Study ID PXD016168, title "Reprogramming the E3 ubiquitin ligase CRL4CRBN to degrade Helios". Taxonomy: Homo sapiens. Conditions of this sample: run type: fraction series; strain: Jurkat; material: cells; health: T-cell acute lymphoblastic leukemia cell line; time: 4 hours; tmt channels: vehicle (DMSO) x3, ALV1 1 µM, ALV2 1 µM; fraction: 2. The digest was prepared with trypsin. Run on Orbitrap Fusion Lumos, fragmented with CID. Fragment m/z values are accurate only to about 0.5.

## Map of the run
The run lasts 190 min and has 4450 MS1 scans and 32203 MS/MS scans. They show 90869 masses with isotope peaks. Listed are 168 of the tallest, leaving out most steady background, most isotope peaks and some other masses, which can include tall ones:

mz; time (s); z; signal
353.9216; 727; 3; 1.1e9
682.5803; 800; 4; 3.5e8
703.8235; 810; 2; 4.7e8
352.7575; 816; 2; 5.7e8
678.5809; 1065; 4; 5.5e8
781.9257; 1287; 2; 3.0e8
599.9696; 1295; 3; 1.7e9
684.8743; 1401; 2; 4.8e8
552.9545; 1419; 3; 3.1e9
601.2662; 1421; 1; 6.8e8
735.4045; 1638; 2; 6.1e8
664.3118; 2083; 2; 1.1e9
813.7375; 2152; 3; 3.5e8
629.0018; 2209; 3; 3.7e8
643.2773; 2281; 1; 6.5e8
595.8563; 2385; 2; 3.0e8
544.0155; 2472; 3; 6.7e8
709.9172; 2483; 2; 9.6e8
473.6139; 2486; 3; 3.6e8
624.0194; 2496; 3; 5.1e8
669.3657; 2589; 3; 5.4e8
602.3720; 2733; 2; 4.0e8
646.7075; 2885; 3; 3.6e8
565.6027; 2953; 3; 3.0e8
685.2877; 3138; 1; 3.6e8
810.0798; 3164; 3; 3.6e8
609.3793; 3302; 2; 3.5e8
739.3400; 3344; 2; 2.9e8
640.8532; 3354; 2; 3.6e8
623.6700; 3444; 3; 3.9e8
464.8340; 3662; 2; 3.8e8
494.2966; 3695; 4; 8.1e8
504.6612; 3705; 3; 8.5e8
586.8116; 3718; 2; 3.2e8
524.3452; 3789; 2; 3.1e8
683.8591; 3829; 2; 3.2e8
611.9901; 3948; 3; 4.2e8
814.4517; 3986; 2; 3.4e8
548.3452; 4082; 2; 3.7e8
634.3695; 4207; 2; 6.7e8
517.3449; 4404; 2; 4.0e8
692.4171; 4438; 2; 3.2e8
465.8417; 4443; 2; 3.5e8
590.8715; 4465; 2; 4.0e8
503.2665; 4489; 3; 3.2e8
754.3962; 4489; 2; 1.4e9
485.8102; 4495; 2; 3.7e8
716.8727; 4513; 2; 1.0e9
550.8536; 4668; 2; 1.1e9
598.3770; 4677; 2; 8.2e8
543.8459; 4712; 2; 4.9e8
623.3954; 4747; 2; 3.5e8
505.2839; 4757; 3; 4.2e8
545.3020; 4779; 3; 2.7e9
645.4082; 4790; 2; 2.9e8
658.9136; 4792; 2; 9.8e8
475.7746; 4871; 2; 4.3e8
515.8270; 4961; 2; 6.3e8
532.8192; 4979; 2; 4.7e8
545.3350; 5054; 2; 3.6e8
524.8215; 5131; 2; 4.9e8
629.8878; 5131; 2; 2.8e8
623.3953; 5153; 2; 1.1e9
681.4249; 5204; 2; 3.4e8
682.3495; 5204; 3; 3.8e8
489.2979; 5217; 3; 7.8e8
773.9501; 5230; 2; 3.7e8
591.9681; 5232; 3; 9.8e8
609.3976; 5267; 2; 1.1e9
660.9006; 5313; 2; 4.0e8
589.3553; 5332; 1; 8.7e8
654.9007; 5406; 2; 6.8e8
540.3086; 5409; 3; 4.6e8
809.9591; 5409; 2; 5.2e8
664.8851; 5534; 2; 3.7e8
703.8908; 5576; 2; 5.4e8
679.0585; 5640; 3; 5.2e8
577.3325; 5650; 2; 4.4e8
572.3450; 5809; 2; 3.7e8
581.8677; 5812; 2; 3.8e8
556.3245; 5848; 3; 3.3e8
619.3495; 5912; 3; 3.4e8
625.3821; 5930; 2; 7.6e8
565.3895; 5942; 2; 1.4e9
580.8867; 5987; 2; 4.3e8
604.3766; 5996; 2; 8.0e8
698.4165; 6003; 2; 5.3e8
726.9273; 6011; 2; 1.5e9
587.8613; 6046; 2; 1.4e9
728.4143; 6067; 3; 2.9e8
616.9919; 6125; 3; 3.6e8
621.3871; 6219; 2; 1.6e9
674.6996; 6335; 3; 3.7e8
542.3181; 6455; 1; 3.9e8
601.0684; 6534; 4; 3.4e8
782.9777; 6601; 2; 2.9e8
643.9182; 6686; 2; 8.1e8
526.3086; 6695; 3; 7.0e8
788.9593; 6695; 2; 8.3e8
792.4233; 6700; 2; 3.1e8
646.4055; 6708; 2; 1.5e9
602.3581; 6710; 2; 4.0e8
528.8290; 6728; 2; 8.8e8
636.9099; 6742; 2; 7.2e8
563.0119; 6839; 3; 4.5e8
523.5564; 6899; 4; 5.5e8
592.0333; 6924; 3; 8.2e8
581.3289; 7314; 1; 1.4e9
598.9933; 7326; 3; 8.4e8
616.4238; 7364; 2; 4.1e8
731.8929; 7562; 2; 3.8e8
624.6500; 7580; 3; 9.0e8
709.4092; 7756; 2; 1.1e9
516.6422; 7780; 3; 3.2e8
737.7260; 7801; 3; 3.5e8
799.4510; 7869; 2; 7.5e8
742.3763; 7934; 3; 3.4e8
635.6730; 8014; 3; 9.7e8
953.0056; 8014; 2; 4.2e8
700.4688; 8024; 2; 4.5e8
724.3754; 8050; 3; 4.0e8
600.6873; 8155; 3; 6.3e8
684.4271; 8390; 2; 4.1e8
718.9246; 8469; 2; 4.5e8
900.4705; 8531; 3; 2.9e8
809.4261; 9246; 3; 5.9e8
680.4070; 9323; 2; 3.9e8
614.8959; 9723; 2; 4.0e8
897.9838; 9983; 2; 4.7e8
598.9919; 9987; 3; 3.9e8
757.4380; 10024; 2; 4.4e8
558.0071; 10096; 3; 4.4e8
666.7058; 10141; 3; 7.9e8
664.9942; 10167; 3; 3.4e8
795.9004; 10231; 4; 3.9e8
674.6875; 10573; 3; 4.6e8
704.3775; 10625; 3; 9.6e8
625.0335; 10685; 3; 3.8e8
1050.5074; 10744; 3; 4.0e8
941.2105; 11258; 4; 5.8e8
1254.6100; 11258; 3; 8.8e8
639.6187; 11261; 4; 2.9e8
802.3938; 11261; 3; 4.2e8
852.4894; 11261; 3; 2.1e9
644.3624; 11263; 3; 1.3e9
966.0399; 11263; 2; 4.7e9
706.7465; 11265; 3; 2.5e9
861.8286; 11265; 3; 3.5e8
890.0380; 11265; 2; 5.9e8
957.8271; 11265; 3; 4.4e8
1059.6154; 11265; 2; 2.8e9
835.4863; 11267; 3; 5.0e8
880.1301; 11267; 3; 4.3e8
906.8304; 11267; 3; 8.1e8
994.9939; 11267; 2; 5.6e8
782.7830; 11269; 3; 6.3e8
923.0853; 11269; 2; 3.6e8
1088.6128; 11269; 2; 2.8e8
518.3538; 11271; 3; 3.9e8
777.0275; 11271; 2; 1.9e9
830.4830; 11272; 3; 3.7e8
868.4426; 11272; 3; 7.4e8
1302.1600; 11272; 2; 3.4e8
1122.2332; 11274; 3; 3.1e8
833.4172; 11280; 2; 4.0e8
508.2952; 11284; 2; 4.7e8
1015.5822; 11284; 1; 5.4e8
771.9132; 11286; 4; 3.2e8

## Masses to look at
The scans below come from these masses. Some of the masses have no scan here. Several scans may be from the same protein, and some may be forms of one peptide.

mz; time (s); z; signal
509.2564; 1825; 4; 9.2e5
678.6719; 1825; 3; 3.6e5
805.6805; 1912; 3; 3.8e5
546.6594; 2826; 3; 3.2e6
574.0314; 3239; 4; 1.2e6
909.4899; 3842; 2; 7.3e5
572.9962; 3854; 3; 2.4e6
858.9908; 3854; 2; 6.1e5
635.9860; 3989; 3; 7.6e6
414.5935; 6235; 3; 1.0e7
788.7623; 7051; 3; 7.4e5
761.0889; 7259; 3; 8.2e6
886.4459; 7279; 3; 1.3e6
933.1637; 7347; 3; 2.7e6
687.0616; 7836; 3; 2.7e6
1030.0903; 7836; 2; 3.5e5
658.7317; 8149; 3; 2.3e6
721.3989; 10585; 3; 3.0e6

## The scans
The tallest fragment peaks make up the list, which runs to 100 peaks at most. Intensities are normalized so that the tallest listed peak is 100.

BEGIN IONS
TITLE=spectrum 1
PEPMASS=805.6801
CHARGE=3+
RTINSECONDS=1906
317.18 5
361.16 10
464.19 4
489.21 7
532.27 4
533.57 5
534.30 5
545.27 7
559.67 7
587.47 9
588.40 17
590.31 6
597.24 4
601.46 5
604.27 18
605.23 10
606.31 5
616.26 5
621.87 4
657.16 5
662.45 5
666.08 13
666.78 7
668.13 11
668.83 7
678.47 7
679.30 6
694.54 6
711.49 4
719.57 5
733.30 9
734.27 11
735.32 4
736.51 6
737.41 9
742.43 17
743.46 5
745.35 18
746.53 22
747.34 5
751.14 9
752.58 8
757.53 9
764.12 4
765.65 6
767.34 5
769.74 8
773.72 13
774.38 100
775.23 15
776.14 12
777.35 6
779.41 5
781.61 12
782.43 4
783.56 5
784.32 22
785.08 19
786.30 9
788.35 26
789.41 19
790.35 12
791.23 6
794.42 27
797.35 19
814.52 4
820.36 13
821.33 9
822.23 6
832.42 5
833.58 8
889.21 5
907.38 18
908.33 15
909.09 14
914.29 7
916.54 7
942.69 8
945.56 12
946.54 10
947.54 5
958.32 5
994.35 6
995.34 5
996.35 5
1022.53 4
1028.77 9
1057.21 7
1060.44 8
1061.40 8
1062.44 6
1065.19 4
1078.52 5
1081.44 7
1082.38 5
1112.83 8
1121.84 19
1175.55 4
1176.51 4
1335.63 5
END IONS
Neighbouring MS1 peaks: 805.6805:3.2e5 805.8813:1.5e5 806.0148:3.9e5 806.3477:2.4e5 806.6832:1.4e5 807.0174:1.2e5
Assignments:
* 361.16 = y3 +GER
* 489.21 = y4 +Q
* 604.27 = y5 +D
* 733.30 = y6 +E
* 820.36 = y7 +S
* 907.38 = y8 +S
* 994.35 = y9 +S
* 1081.44 = y10 +S
* 317.18 = b1 +[TMT6plex]-S
* 545.27 = b3 +PM
* 616.26 = b4 +A
* 745.35 = b5 +E
* 832.42 = b6 +S
* 945.56 = b7 +L
* 1060.44 = b8 +D
* 668.13 = b11++ +GGC[Carbamidomethyl]
* 821.33 = y7 isotope
* 1082.38 = y10 isotope
Ranking:
1) [TMT6plex]-SPMAESLDGGC[Carbamidomethyl]SSSSEDQGER (very likely, 90%)

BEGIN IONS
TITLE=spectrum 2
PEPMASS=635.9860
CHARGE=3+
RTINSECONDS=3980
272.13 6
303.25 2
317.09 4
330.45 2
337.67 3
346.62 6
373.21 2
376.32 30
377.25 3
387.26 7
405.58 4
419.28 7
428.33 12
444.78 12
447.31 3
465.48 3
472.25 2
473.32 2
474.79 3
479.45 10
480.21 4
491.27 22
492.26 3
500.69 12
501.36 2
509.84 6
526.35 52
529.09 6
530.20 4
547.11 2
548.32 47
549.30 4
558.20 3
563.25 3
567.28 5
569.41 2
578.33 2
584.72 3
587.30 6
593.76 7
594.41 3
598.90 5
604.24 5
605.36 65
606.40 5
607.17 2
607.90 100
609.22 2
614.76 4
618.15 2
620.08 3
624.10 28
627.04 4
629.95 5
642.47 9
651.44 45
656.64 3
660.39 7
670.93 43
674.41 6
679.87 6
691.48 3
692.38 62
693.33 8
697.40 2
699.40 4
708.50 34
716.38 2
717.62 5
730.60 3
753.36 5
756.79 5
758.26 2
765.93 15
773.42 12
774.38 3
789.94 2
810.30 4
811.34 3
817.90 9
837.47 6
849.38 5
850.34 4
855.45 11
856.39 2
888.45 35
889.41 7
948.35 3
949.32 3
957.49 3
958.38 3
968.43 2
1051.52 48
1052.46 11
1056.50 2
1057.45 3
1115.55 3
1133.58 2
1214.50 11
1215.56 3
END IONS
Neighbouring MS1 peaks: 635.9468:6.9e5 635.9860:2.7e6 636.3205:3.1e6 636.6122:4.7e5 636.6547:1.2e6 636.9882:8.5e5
Assignments:
* 376.32 = y1 +K[TMT6plex]
* 491.27 = y2 +D
* 548.32 = y3 +G
* 605.36 = y4 +G
* 692.38 = y5 +S
* 855.45 = y6 +Y
* 428.33 = y6++
* 509.84 = y7++ +Y
* 1133.58 = y8 +D
* 567.28 = y8++
* 624.10 = y9++ +I
* 660.39 = b4
* 773.42 = b5 +I
* 888.45 = b6 +D
* 444.78 = b6++
* 1051.52 = b7 +Y
* 526.35 = b7++
* 1214.50 = b8 +Y
* 607.90 = b8++
* 651.44 = b9++ +S
* 708.50 = b11++ +GG
* 765.93 = b12++ +D
* 473.32 = y2-H2O
* 587.30 = y4-H2O
* 674.41 = y5-H2O
* 500.69 = y7-H2O++
* 670.93 = b10-H2O++
* 642.47 = b9-H2O++ or b4-H2O
* 377.25 = y1 isotope
* 492.26 = y2 isotope
* 549.30 = y3 isotope
* 606.40 = y4 isotope
* 693.33 = y5 isotope
* 774.38 = b5 isotope
* 856.39 = y6 isotope
* 889.41 = b6 isotope
* 1052.46 = b7 isotope
* 1215.56 = b8 isotope
Ranking:
1) [TMT6plex]-GVNC[Carbamidomethyl]IDYYSGGDK[TMT6plex] (near certain, 99%)

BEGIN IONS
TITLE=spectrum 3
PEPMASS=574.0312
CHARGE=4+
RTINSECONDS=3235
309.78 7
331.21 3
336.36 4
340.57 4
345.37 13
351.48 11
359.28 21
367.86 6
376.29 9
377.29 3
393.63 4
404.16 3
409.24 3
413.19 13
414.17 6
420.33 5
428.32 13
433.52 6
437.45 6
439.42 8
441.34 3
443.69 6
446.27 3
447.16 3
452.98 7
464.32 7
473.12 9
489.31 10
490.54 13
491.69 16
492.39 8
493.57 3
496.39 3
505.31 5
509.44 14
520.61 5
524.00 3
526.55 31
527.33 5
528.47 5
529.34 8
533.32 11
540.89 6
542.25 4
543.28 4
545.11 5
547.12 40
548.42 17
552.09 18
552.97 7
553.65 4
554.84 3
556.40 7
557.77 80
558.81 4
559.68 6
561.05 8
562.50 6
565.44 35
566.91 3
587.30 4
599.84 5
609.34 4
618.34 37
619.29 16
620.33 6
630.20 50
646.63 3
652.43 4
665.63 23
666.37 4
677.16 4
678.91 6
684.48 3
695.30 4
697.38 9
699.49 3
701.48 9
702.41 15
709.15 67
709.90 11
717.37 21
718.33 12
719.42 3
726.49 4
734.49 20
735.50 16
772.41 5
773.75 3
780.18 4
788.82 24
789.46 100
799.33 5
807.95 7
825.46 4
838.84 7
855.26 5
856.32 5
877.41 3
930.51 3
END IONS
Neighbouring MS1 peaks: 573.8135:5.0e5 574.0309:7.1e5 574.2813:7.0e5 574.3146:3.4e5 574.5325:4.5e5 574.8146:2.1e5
Assignments:
* 331.21 = y2 +RR
* 446.27 = y3 +D
* 491.69 = y8++
* 548.42 = y9++ +L
* 630.20 = y10++ +Y
* 665.63 = y11++ +A
* 709.15 = y12++ +S
* 473.12 = y12+++
* 788.82 = y13++ +C[Carbamidomethyl]
* 526.55 = y13+++
* 489.31 = b2 +[TMT6plex]-VC[Carbamidomethyl]
* 618.34 = b3 +E
* 717.37 = b4 +V
* 877.41 = b5 +C[Carbamidomethyl]
* 428.32 = y3-H2O
* 619.29 = b3 isotope
* 718.33 = b4 isotope
Ranking:
1) [TMT6plex]-VC[Carbamidomethyl]EVC[Carbamidomethyl]SAYLGLHDNDRR (near certain, 99%)

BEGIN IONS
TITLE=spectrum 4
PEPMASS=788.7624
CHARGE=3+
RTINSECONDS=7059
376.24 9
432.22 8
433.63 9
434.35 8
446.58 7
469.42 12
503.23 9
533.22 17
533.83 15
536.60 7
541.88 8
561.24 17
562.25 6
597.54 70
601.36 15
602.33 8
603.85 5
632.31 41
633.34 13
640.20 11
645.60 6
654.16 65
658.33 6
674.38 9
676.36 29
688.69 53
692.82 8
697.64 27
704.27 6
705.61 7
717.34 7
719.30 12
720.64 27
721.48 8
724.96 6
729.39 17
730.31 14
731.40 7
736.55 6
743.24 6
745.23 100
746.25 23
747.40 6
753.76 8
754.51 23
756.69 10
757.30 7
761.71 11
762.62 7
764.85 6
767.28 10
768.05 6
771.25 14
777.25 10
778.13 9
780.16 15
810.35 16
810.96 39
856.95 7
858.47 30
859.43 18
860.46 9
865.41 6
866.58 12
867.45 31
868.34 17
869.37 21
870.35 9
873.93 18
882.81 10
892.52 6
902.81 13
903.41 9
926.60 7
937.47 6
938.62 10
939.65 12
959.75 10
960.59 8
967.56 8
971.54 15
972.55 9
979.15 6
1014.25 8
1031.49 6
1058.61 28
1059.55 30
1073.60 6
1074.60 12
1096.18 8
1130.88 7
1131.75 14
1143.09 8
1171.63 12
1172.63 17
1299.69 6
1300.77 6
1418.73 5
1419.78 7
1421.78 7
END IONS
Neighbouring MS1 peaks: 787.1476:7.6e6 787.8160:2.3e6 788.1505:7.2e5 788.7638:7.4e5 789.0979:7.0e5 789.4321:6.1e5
Assignments:
* 432.22 = y3 +QER
* 561.24 = y4 +E
* 632.31 = y5 +A
* 745.23 = y6 +I
* 858.47 = y7 +L
* 971.54 = y8 +L
* 1058.61 = y9 +S
* 1171.63 = y10 +L
* 1299.69 = y11 +Q
* 882.81 = y15++
* 601.36 = b3 +[TMT6plex]-LEE
* 729.39 = b4 +Q
* 433.63 = b5++ +H
* 937.47 = b6 +A
* 469.42 = b6++
* 533.22 = b7++ +Q
* 597.54 = b8++ +Q
* 654.16 = b9++ +L
* 697.64 = b10++ +S
* 810.35 = b12++ +LL
* 867.45 = b13++ +I
* 902.81 = b14++ +A
* 562.25 = y4 isotope
* 633.34 = y5 isotope
* 746.25 = y6 isotope
* 859.43 = y7 isotope
* 972.55 = y8 isotope
* 1300.77 = y11 isotope
Ranking:
1) [TMT6plex]-LEEQHAQQLSLLIAEQER (near certain, 99%)

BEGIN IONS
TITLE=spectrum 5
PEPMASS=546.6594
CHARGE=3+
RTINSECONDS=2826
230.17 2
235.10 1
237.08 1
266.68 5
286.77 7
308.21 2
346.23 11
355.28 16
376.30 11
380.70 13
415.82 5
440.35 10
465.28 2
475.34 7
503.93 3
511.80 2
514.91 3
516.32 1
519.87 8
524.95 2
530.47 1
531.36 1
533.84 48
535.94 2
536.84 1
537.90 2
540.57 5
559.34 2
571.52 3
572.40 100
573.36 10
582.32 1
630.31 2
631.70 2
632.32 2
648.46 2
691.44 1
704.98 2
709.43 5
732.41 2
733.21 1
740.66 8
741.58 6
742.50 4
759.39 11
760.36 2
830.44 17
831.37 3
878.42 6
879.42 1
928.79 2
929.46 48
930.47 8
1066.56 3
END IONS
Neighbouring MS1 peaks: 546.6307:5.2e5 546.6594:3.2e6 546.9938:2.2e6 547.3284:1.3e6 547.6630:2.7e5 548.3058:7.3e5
Assignments:
* 376.30 = y1 +K[TMT6plex]
* 475.34 = y2 +V
* 572.40 = y3 +P
* 286.77 = y3++
* 709.43 = y4 +H
* 355.28 = y4++
* 440.35 = y6++ +AV
* 559.34 = b3 +[TMT6plex]-ISE
* 759.39 = b5 +AE
* 380.70 = b5++
* 830.44 = b6 +A
* 415.82 = b6++
* 929.46 = b7 +V
* 1066.56 = b8 +H
* 533.84 = b8++
* 632.32 = b10++ +PV
* 573.36 = y3 isotope
* 760.36 = b5 isotope
* 831.37 = b6 isotope
* 930.47 = b7 isotope
Ranking:
1) [TMT6plex]-ISEAEAVHPVK[TMT6plex] (near certain, 99%)

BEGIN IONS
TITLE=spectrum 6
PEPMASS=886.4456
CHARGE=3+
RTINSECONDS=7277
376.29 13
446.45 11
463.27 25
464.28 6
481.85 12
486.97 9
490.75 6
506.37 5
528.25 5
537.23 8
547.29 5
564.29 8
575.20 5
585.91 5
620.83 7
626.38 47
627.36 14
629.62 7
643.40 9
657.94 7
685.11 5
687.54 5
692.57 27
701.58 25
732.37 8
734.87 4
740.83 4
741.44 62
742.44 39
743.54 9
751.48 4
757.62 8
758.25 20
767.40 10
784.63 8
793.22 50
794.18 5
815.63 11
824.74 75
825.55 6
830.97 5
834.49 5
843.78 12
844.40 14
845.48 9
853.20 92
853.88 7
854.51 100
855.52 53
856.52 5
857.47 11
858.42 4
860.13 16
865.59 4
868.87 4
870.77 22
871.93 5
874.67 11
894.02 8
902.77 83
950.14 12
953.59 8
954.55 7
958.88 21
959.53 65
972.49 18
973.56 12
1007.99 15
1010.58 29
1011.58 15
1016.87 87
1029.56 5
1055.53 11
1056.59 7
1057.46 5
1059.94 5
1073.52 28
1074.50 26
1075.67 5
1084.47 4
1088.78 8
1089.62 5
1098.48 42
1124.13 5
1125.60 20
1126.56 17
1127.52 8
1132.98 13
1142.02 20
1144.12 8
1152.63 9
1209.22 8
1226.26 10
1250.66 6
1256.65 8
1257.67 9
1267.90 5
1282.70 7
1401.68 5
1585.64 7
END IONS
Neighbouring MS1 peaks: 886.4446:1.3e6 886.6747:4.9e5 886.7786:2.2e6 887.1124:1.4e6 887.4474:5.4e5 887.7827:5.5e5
Assignments:
* 376.29 = y1 +K[TMT6plex]
* 463.27 = y2 +S
* 626.38 = y3 +Y
* 741.44 = y4 +D
* 854.51 = y5 +L
* 953.59 = y6 +V
* 1010.58 = y7 +G
* 1125.60 = y8 +D
* 1256.65 = y9 +M
* 793.22 = y13++
* 506.37 = b2 +[TMT6plex]-IY
* 643.40 = b3 +H
* 857.47 = b5 +VD
* 972.49 = b6 +D
* 486.97 = b6++
* 1073.52 = b7 +T
* 585.91 = b8++ +P
* 1257.67 = b9 +S
* 657.94 = b10++ +G
* 1401.68 = b11 +S
* 701.58 = b11++
* 824.74 = b13++ +MD
* 853.20 = b14++ +G
* 902.77 = b15++ +V
* 1016.87 = b17++ +LD
* 1098.48 = b18++ +Y
* 1142.02 = b19++ +S
* 834.49 = y14-H2O++
* 1055.53 = b7-H2O
* 1152.63 = b8-H2O
* 815.63 = b13-H2O++
* 692.57 = b11-H2O++ or y11-NH3++
* 843.78 = y14++ or b14-H2O++
* 950.14 = b16-H2O++ or y16-NH3++
* 958.88 = b16++ or y16++
* 464.28 = y2 isotope
* 627.36 = y3 isotope
* 855.52 = y5 isotope
* 858.42 = b5 isotope
* 973.56 = b6 isotope
* 1011.58 = y7 isotope
* 1056.59 = b7-H2O isotope
* 1126.56 = y8 isotope
Ranking:
1) [TMT6plex]-IYHVDDTPSGSMDGVLDYSK[TMT6plex] (near certain, 99%)

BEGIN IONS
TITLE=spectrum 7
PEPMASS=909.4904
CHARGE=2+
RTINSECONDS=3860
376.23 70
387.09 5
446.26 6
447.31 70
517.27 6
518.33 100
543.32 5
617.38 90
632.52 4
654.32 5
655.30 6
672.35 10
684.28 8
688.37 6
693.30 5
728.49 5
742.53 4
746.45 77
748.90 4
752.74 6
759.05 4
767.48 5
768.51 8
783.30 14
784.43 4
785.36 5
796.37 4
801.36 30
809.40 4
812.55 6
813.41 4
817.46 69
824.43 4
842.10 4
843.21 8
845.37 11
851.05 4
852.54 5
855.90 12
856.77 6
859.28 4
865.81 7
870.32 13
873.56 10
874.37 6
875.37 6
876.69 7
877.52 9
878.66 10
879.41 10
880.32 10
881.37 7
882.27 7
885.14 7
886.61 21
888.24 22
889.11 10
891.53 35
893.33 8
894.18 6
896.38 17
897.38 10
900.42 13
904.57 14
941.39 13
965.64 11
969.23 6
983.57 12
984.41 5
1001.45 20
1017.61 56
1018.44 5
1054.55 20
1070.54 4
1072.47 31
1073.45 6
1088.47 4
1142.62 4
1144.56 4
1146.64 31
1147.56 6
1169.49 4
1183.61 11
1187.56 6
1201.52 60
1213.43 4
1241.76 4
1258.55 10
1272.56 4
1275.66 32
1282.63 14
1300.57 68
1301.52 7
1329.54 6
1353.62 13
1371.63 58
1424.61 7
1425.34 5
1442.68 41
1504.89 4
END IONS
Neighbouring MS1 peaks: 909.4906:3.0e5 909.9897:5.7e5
Assignments:
* 376.23 = y1 +K[TMT6plex]
* 447.31 = y2 +A
* 518.33 = y3 +A
* 617.38 = y4 +V
* 746.45 = y5 +E
* 817.46 = y6 +A
* 904.57 = y7 +S
* 1017.61 = y8 +I
* 1146.64 = y9 +E
* 1275.66 = y10 +E
* 1504.89 = y12 +TQ
* 543.32 = b5
* 672.35 = b6 +E
* 801.36 = b7 +E
* 1001.45 = b9 +IS
* 1072.47 = b10 +A
* 1201.52 = b11 +E
* 1300.57 = b12 +V
* 1371.63 = b13 +A
* 1442.68 = b14 +A
* 728.49 = y5-H2O
* 1258.55 = y10-NH3
* 654.32 = b6-H2O
* 655.30 = b6-NH3
* 783.30 = b7-H2O
* 896.38 = b8-H2O
* 1054.55 = b10-H2O
* 1183.61 = b11-H2O
* 1282.63 = b12-H2O
* 1353.62 = b13-H2O
* 1424.61 = b14-H2O
* 900.42 = precursor-H2O++
* 1018.44 = y8 isotope
* 1073.45 = b10 isotope
* 1147.56 = y9 isotope
* 1301.52 = b12 isotope
Ranking:
1) LAETQEEISAEVAAK[TMT6plex] (near certain, 99%)

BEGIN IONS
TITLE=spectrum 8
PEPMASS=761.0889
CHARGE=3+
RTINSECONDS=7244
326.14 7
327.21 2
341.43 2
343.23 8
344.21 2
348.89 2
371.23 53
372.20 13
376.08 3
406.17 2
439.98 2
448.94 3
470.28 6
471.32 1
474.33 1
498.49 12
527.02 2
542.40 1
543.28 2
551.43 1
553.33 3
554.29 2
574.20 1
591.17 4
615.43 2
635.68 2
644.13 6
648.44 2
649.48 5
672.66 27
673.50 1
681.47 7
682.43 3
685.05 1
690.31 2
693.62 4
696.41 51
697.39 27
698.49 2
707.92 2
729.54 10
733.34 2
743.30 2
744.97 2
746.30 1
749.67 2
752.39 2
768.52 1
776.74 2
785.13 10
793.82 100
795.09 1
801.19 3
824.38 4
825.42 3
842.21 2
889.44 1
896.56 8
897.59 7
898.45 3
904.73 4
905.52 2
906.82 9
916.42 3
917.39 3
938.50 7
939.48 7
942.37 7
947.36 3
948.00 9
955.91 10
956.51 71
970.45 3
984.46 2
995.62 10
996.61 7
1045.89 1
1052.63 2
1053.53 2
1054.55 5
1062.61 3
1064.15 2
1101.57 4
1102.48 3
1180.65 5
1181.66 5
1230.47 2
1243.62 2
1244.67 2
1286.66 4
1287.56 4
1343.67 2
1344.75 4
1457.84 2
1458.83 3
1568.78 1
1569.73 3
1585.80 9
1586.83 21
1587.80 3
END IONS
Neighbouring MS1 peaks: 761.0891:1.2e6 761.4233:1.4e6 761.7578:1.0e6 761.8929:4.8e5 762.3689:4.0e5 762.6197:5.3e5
Assignments:
* 371.23 = y3 +PVR
* 470.28 = y4 +V
* 696.41 = y6 +PE
* 348.89 = y6++
* 824.38 = y7 +Q
* 938.50 = y8 +N
* 1101.57 = y9 +Y
* 1286.66 = y11 +GQ
* 343.23 = b1 +[TMT6plex]-L
* 553.33 = b3 +PL
* 681.47 = b4 +Q
* 896.56 = b6 +SQ
* 995.62 = b7 +V
* 498.49 = b7++
* 1052.63 = b8 +G
* 1180.65 = b9 +Q
* 672.66 = b10++ +Y
* 1457.84 = b11 +N
* 729.54 = b11++
* 1585.80 = b12 +Q
* 793.82 = b12++
* 906.82 = b14++ +PE
* 956.51 = b15++ +V
* 372.20 = y3 isotope
* 471.32 = y4 isotope
* 682.43 = b4 isotope
* 697.39 = y6 isotope
* 996.61 = b7 isotope
* 1102.48 = y9 isotope
Ranking:
1) [TMT6plex]-LPLQSQVGQYNQPEVPVR (near certain, 99%)

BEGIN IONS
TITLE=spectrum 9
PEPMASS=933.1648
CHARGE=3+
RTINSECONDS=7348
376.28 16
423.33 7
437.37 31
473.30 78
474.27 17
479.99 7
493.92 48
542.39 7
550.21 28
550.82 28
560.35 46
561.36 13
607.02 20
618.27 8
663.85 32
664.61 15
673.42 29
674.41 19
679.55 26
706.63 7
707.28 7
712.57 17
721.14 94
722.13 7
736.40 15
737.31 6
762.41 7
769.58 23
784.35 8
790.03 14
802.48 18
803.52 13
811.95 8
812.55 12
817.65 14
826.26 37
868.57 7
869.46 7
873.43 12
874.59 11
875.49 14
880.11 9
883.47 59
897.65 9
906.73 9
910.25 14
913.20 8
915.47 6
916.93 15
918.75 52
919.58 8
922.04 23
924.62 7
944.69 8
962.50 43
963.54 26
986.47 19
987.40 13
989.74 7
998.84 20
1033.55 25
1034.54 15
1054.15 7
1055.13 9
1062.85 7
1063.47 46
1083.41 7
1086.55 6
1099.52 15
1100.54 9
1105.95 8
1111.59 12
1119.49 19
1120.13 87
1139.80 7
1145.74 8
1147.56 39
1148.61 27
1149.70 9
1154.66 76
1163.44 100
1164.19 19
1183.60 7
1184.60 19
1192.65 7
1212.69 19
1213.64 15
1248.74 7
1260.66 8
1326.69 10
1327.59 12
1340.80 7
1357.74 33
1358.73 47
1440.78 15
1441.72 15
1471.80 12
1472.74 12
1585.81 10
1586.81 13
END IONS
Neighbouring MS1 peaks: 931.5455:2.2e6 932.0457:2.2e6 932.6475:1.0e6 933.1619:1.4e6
Assignments:
* 376.28 = y1 +K[TMT6plex]
* 473.30 = y2 +P
* 560.35 = y3 +S
* 673.42 = y4 +L
* 802.48 = y5 +E
* 962.50 = y6 +C[Carbamidomethyl]
* 1033.55 = y7 +A
* 1147.56 = y8 +N
* 1260.66 = y9 +I
* 1357.74 = y10 +P
* 679.55 = y10++
* 1471.80 = y11 +N
* 1585.81 = y12 +N
* 906.73 = y14++ +LI
* 1111.59 = y17++ +C[Carbamidomethyl]HI
* 873.43 = b6
* 437.37 = b6++
* 986.47 = b7 +I
* 493.92 = b7++
* 1099.52 = b8 +L
* 550.21 = b8++
* 1212.69 = b9 +I
* 607.02 = b9++
* 1326.69 = b10 +N
* 663.85 = b10++
* 1440.78 = b11 +N
* 721.14 = b11++
* 769.58 = b12++ +P
* 826.26 = b13++ +I
* 918.75 = b15++ +NA
* 1063.47 = b17++ +C[Carbamidomethyl]E
* 1119.49 = b18++ +L
* 1163.44 = b19++ +S
* 542.39 = y3-H2O
* 897.65 = y14-H2O++
* 1054.15 = b17-H2O++
* 1184.60 = a9
* 736.40 = b5 or y11++
* 474.27 = y2 isotope
* 561.36 = y3 isotope
* 963.54 = y6 isotope
* 987.40 = b7 isotope
* 1034.54 = y7 isotope
* 1100.54 = b8 isotope
* 1148.61 = y8 isotope
* 1213.64 = b9 isotope
* 1441.72 = b11 isotope
* 1472.74 = y11 isotope
Ranking:
1) [TMT6plex]-TSSAC[Carbamidomethyl]HILINNPINAC[Carbamidomethyl]ELSPK[TMT6plex] (near certain, 99%)

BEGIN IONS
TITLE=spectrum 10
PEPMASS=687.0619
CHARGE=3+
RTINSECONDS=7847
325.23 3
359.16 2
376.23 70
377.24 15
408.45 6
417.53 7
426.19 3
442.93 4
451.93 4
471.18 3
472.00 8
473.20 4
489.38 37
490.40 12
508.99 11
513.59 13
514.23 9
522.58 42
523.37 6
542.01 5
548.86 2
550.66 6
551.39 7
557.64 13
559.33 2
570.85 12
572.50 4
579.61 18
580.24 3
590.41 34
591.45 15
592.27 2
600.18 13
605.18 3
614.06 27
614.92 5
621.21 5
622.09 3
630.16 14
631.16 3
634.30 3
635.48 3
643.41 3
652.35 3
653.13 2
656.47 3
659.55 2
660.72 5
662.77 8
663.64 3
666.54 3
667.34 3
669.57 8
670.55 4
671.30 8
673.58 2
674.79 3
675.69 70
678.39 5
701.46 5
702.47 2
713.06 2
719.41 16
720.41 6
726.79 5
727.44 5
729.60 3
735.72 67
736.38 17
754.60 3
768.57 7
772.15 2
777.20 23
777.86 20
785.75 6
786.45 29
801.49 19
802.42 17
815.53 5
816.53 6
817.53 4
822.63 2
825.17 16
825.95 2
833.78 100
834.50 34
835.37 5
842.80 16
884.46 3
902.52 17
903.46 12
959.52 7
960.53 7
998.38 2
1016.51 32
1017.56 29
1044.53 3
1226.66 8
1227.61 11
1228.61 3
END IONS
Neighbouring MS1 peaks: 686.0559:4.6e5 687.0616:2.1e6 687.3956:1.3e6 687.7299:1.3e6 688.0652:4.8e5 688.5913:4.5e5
Assignments:
* 376.23 = y1 +K[TMT6plex]
* 489.38 = y2 +L
* 590.41 = y3 +T
* 719.41 = y4 +E
* 522.58 = y7++ +PIN
* 579.61 = y9++ +GG
* 630.16 = y10++ +T
* 559.33 = b3 +[TMT6plex]-EIS
* 801.49 = b5 +EI
* 902.52 = b6 +T
* 959.52 = b7 +G
* 1016.51 = b8 +G
* 508.99 = b8++
* 557.64 = b9++ +P
* 1226.66 = b10 +I
* 614.06 = b10++
* 735.72 = b12++ +NE
* 701.46 = y4-H2O
* 815.53 = y5-H2O
* 884.46 = b6-H2O
* 777.20 = b13-H2O++
* 377.24 = y1 isotope
* 490.40 = y2 isotope
* 591.45 = y3 isotope
* 720.41 = y4 isotope
* 903.46 = b6 isotope
Ranking:
1) [TMT6plex]-EISEITGGPINETLK[TMT6plex] (near certain, 99%)

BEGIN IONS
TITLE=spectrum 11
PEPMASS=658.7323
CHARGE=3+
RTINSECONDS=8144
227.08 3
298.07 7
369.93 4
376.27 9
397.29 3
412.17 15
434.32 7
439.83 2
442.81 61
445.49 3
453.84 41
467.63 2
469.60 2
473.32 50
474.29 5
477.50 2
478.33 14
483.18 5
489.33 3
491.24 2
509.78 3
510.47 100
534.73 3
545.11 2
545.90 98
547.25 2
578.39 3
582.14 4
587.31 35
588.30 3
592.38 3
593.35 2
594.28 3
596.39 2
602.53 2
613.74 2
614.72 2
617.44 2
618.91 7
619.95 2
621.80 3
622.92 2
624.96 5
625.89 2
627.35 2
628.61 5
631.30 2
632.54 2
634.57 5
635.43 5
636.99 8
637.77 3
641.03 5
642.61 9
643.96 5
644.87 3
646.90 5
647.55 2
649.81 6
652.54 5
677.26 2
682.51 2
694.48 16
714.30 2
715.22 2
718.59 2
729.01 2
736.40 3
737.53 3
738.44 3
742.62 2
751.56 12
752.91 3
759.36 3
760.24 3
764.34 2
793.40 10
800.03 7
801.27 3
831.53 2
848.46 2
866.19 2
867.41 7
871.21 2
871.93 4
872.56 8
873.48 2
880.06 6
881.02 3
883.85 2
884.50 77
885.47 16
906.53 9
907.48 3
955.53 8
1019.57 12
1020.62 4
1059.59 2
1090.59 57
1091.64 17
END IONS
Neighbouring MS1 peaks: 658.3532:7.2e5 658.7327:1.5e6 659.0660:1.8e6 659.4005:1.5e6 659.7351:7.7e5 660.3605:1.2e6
Assignments:
* 376.27 = y1 +K[TMT6plex]
* 473.32 = y2 +P
* 587.31 = y3 +N
* 884.50 = y6 +PEA
* 442.81 = y6++
* 955.53 = y7 +A
* 478.33 = y7++
* 534.73 = y8++ +L
* 736.40 = b5
* 793.40 = b6 +G
* 906.53 = b7 +I
* 453.84 = b7++
* 1019.57 = b8 +L
* 510.47 = b8++
* 1090.59 = b9 +A
* 545.90 = b9++
* 694.48 = b12++ +PEA
* 751.56 = b13++ +N
* 867.41 = y6-NH3
* 474.29 = y2 isotope
* 588.30 = y3 isotope
* 885.47 = y6 isotope
* 907.48 = b7 isotope
* 1020.62 = b8 isotope
* 1091.64 = b9 isotope
Ranking:
1) [TMT6plex]-NVPPVGILAPEANPK[TMT6plex] (near certain, 99%)

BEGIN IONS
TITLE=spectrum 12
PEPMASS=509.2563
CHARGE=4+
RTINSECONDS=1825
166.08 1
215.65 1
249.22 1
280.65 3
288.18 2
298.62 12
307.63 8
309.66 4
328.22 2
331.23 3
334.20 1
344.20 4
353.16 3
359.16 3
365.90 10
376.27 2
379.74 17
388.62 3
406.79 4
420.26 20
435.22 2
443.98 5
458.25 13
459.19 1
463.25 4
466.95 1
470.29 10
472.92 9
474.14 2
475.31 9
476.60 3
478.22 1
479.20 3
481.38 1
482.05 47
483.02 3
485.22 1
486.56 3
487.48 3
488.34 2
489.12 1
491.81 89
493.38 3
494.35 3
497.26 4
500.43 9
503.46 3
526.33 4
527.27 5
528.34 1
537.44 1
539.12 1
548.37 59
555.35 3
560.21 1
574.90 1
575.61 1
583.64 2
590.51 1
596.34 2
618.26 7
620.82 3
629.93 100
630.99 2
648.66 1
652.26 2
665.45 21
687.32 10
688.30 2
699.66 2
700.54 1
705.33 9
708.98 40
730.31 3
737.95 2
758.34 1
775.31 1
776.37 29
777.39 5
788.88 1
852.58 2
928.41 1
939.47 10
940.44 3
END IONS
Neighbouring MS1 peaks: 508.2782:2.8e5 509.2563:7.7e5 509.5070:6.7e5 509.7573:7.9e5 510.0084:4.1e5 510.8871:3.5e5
Relative to scan 3, the neutral mass is about 259.10 Da lighter. The peaks in common include that scan's y8++, y9++, y10++, y11++, y12++ and y12+++. Moved by the same mass: that scan's b3 to 359.16 (b1 here), b4 to 458.25 (b2 here), b5 to 618.26 (b3 here).
Assignments:
* 280.65 = y4++
* 406.79 = y6++ +HD
* 463.25 = y7++ +L
* 491.81 = y8++ +G
* 548.37 = y9++ +L
* 365.90 = y9+++
* 629.93 = y10++ +Y
* 420.26 = y10+++
* 665.45 = y11++ +A
* 708.98 = y12++ +S
* 472.92 = y12+++
* 359.16 = b1 +[TMT6plex]-E
* 458.25 = b2 +V
* 618.26 = b3 +C[Carbamidomethyl]
* 705.33 = b4 +S
* 776.37 = b5 +A
* 939.47 = b6 +Y
* 470.29 = b6++
* 555.35 = b8++ +LG
* 737.95 = b11++ +LHD
* 852.58 = b13++ +ND
* 687.32 = b4-H2O
* 459.19 = b2 isotope
* 688.30 = b4-H2O isotope
* 777.39 = b5 isotope
* 940.44 = b6 isotope
Ranking:
1) [TMT6plex]-EVC[Carbamidomethyl]SAYLGLHDNDRR (near certain, 99%)

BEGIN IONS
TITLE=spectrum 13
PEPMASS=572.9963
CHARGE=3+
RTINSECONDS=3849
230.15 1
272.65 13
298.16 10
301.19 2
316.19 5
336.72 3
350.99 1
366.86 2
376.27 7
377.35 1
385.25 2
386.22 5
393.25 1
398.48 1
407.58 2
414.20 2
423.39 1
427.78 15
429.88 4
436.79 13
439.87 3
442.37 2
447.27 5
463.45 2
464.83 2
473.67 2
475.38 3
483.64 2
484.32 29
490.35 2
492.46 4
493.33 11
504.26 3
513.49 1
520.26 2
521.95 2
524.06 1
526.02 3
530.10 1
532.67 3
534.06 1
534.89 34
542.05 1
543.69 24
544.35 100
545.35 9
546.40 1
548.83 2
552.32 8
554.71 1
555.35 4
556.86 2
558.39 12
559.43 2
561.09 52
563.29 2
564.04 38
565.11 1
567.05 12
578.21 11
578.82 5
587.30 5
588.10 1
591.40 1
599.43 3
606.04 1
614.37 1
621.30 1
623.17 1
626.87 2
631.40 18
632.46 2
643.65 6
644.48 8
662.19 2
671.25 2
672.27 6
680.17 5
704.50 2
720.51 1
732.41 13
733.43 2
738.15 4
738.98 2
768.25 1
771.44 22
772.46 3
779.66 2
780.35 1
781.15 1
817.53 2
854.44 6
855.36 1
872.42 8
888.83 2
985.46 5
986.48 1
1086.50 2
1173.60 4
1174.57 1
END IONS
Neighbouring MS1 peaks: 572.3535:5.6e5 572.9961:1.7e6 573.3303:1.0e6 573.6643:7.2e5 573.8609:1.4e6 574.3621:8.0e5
Assignments:
* 376.27 = y1 +K[TMT6plex]
* 447.27 = y2 +A
* 544.35 = y3 +P
* 272.65 = y3++
* 631.40 = y4 +S
* 732.41 = y5 +T
* 366.86 = y5++
* 504.26 = b2 +[TMT6plex]-NC[Carbamidomethyl]
* 672.27 = b4 +PA
* 771.44 = b5 +V
* 872.42 = b6 +T
* 436.79 = b6++
* 985.46 = b7 +L
* 493.33 = b7++
* 1086.50 = b8 +T
* 543.69 = b8++
* 1173.60 = b9 +S
* 587.30 = b9++
* 854.44 = b6-H2O
* 427.78 = b6-H2O++
* 484.32 = b7-H2O++
* 534.89 = b8-H2O++
* 578.21 = b9-H2O++
* 626.87 = b10-H2O++
* 567.05 = precursor-H2O+++
* 377.35 = y1 isotope
* 545.35 = y3 isotope
* 632.46 = y4 isotope
* 733.43 = y5 isotope
* 772.46 = b5 isotope
* 855.36 = b6-H2O isotope
* 986.48 = b7 isotope
* 1174.57 = b9 isotope
Ranking:
1) [TMT6plex]-NC[Carbamidomethyl]PAVTLTSPAK[TMT6plex] (near certain, 99%)

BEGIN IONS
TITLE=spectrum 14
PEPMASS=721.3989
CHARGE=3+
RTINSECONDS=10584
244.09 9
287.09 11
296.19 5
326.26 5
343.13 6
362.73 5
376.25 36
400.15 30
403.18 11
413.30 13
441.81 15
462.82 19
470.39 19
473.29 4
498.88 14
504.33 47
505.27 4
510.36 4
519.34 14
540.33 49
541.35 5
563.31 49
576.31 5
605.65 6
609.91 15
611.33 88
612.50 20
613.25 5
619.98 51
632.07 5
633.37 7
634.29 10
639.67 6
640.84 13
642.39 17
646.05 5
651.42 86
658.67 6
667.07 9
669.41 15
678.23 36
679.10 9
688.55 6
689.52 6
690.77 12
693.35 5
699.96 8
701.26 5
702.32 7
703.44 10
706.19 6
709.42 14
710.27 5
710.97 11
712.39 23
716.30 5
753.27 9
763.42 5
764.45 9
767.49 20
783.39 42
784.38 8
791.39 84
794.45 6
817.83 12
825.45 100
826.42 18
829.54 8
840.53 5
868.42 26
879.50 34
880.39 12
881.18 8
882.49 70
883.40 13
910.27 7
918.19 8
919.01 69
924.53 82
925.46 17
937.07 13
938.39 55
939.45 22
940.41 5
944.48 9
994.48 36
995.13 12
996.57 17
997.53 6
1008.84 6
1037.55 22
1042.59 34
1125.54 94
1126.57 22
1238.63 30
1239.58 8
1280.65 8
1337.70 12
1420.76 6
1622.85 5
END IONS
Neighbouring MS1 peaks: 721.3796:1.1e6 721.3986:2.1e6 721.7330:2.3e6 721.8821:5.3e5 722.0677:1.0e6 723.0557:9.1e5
Assignments:
* 403.18 = y3 +LDR
* 540.33 = y4 +H
* 611.33 = y5 +A
* 362.73 = y6++ +I
* 825.45 = y7 +T
* 413.30 = y7++
* 924.53 = y8 +V
* 462.82 = y8++
* 1037.55 = y9 +I
* 519.34 = y9++
* 1280.65 = y12 +GGE
* 640.84 = y12++
* 690.77 = y13++ +V
* 343.13 = b1 +[TMT6plex]-L
* 783.39 = b4 +NYY
* 882.49 = b5 +V
* 441.81 = b5++
* 470.39 = b6++ +G
* 996.57 = b7 +G
* 498.88 = b7++
* 1125.54 = b8 +E
* 563.31 = b8++
* 1238.63 = b9 +I
* 619.98 = b9++
* 1337.70 = b10 +V
* 669.41 = b10++
* 1622.85 = b13 +TIA
* 937.07 = b15++ +HL
* 994.48 = b16++ +D
* 510.36 = y9-H2O++
* 1420.76 = b11-H2O
* 710.97 = b11-H2O++
* 767.49 = b12-H2O++
* 541.35 = y4 isotope
* 784.38 = b4 isotope
* 826.42 = y7 isotope
* 883.40 = b5 isotope
* 925.46 = y8 isotope
* 997.53 = b7 isotope
* 1126.57 = b8 isotope
* 1239.58 = b9 isotope
Ranking:
1) [TMT6plex]-LNYYVGGEIVTIAHLDR (near certain, 99%)

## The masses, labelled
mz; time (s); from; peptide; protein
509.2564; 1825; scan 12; [TMT6plex]-EVC[Carbamidomethyl]SAYLGLHDNDRR; LUC7L2 (or a close relative)
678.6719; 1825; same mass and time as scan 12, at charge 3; [TMT6plex]-EVC[Carbamidomethyl]SAYLGLHDNDRR; LUC7L2 (or a close relative)
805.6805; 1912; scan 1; [TMT6plex]-SPMAESLDGGC[Carbamidomethyl]SSSSEDQGER; TCF20
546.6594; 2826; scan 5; [TMT6plex]-ISEAEAVHPVK[TMT6plex]; MLYCD
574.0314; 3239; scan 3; [TMT6plex]-VC[Carbamidomethyl]EVC[Carbamidomethyl]SAYLGLHDNDRR; LUC7L2 (or a close relative)
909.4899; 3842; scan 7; LAETQEEISAEVAAK[TMT6plex]; LUC7L2
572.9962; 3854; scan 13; [TMT6plex]-NC[Carbamidomethyl]PAVTLTSPAK[TMT6plex]; TCF20
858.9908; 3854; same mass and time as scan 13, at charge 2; [TMT6plex]-NC[Carbamidomethyl]PAVTLTSPAK[TMT6plex]; TCF20
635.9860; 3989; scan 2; [TMT6plex]-GVNC[Carbamidomethyl]IDYYSGGDK[TMT6plex]; COPB2
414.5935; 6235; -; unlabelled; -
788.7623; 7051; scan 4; [TMT6plex]-LEEQHAQQLSLLIAEQER; CCP110
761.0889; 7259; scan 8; [TMT6plex]-LPLQSQVGQYNQPEVPVR; TCF20
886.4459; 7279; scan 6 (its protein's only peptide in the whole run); [TMT6plex]-IYHVDDTPSGSMDGVLDYSK[TMT6plex]; WDR35 (rests on one peptide)
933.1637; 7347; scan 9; [TMT6plex]-TSSAC[Carbamidomethyl]HILINNPINAC[Carbamidomethyl]ELSPK[TMT6plex]; CCP110
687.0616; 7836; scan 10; [TMT6plex]-EISEITGGPINETLK[TMT6plex]; MLYCD
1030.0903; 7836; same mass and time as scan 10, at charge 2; [TMT6plex]-EISEITGGPINETLK[TMT6plex]; MLYCD
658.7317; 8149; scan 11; [TMT6plex]-NVPPVGILAPEANPK[TMT6plex]; TCF20
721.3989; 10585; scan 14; [TMT6plex]-LNYYVGGEIVTIAHLDR; COPB2

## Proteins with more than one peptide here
- Scans 1, 8, 11 and 13: 4 peptides of Transcription factor 20 (TCF20, Q9UGU0). These scans cover residues 338-355, 513-533, 1327-1338 and 1496-1510 of its 1960 residues.
- Scans 2 and 14: 2 peptides of Coatomer subunit beta' (COPB2, P35606). These scans cover residues 187-199 and 543-559 of its 906 residues.
- Scans 3, 7 and 12: 3 peptides of Putative RNA-binding protein Luc7-like 2 (LUC7L2, Q9Y383). These scans cover residues 108-122 and 189-205 of its 392 residues. 2 of the peptides could also come from a close relative.
- Scans 4 and 9: 2 peptides of Centriolar coiled-coil protein of 110 kDa (CCP110, O43303). These scans cover residues 382-402 and 659-676 of its 1012 residues.
- Scans 5 and 10: 2 peptides of Malonyl-CoA decarboxylase, mitochondrial (MLYCD, O95822). These scans cover residues 212-222 and 362-376 of its 493 residues.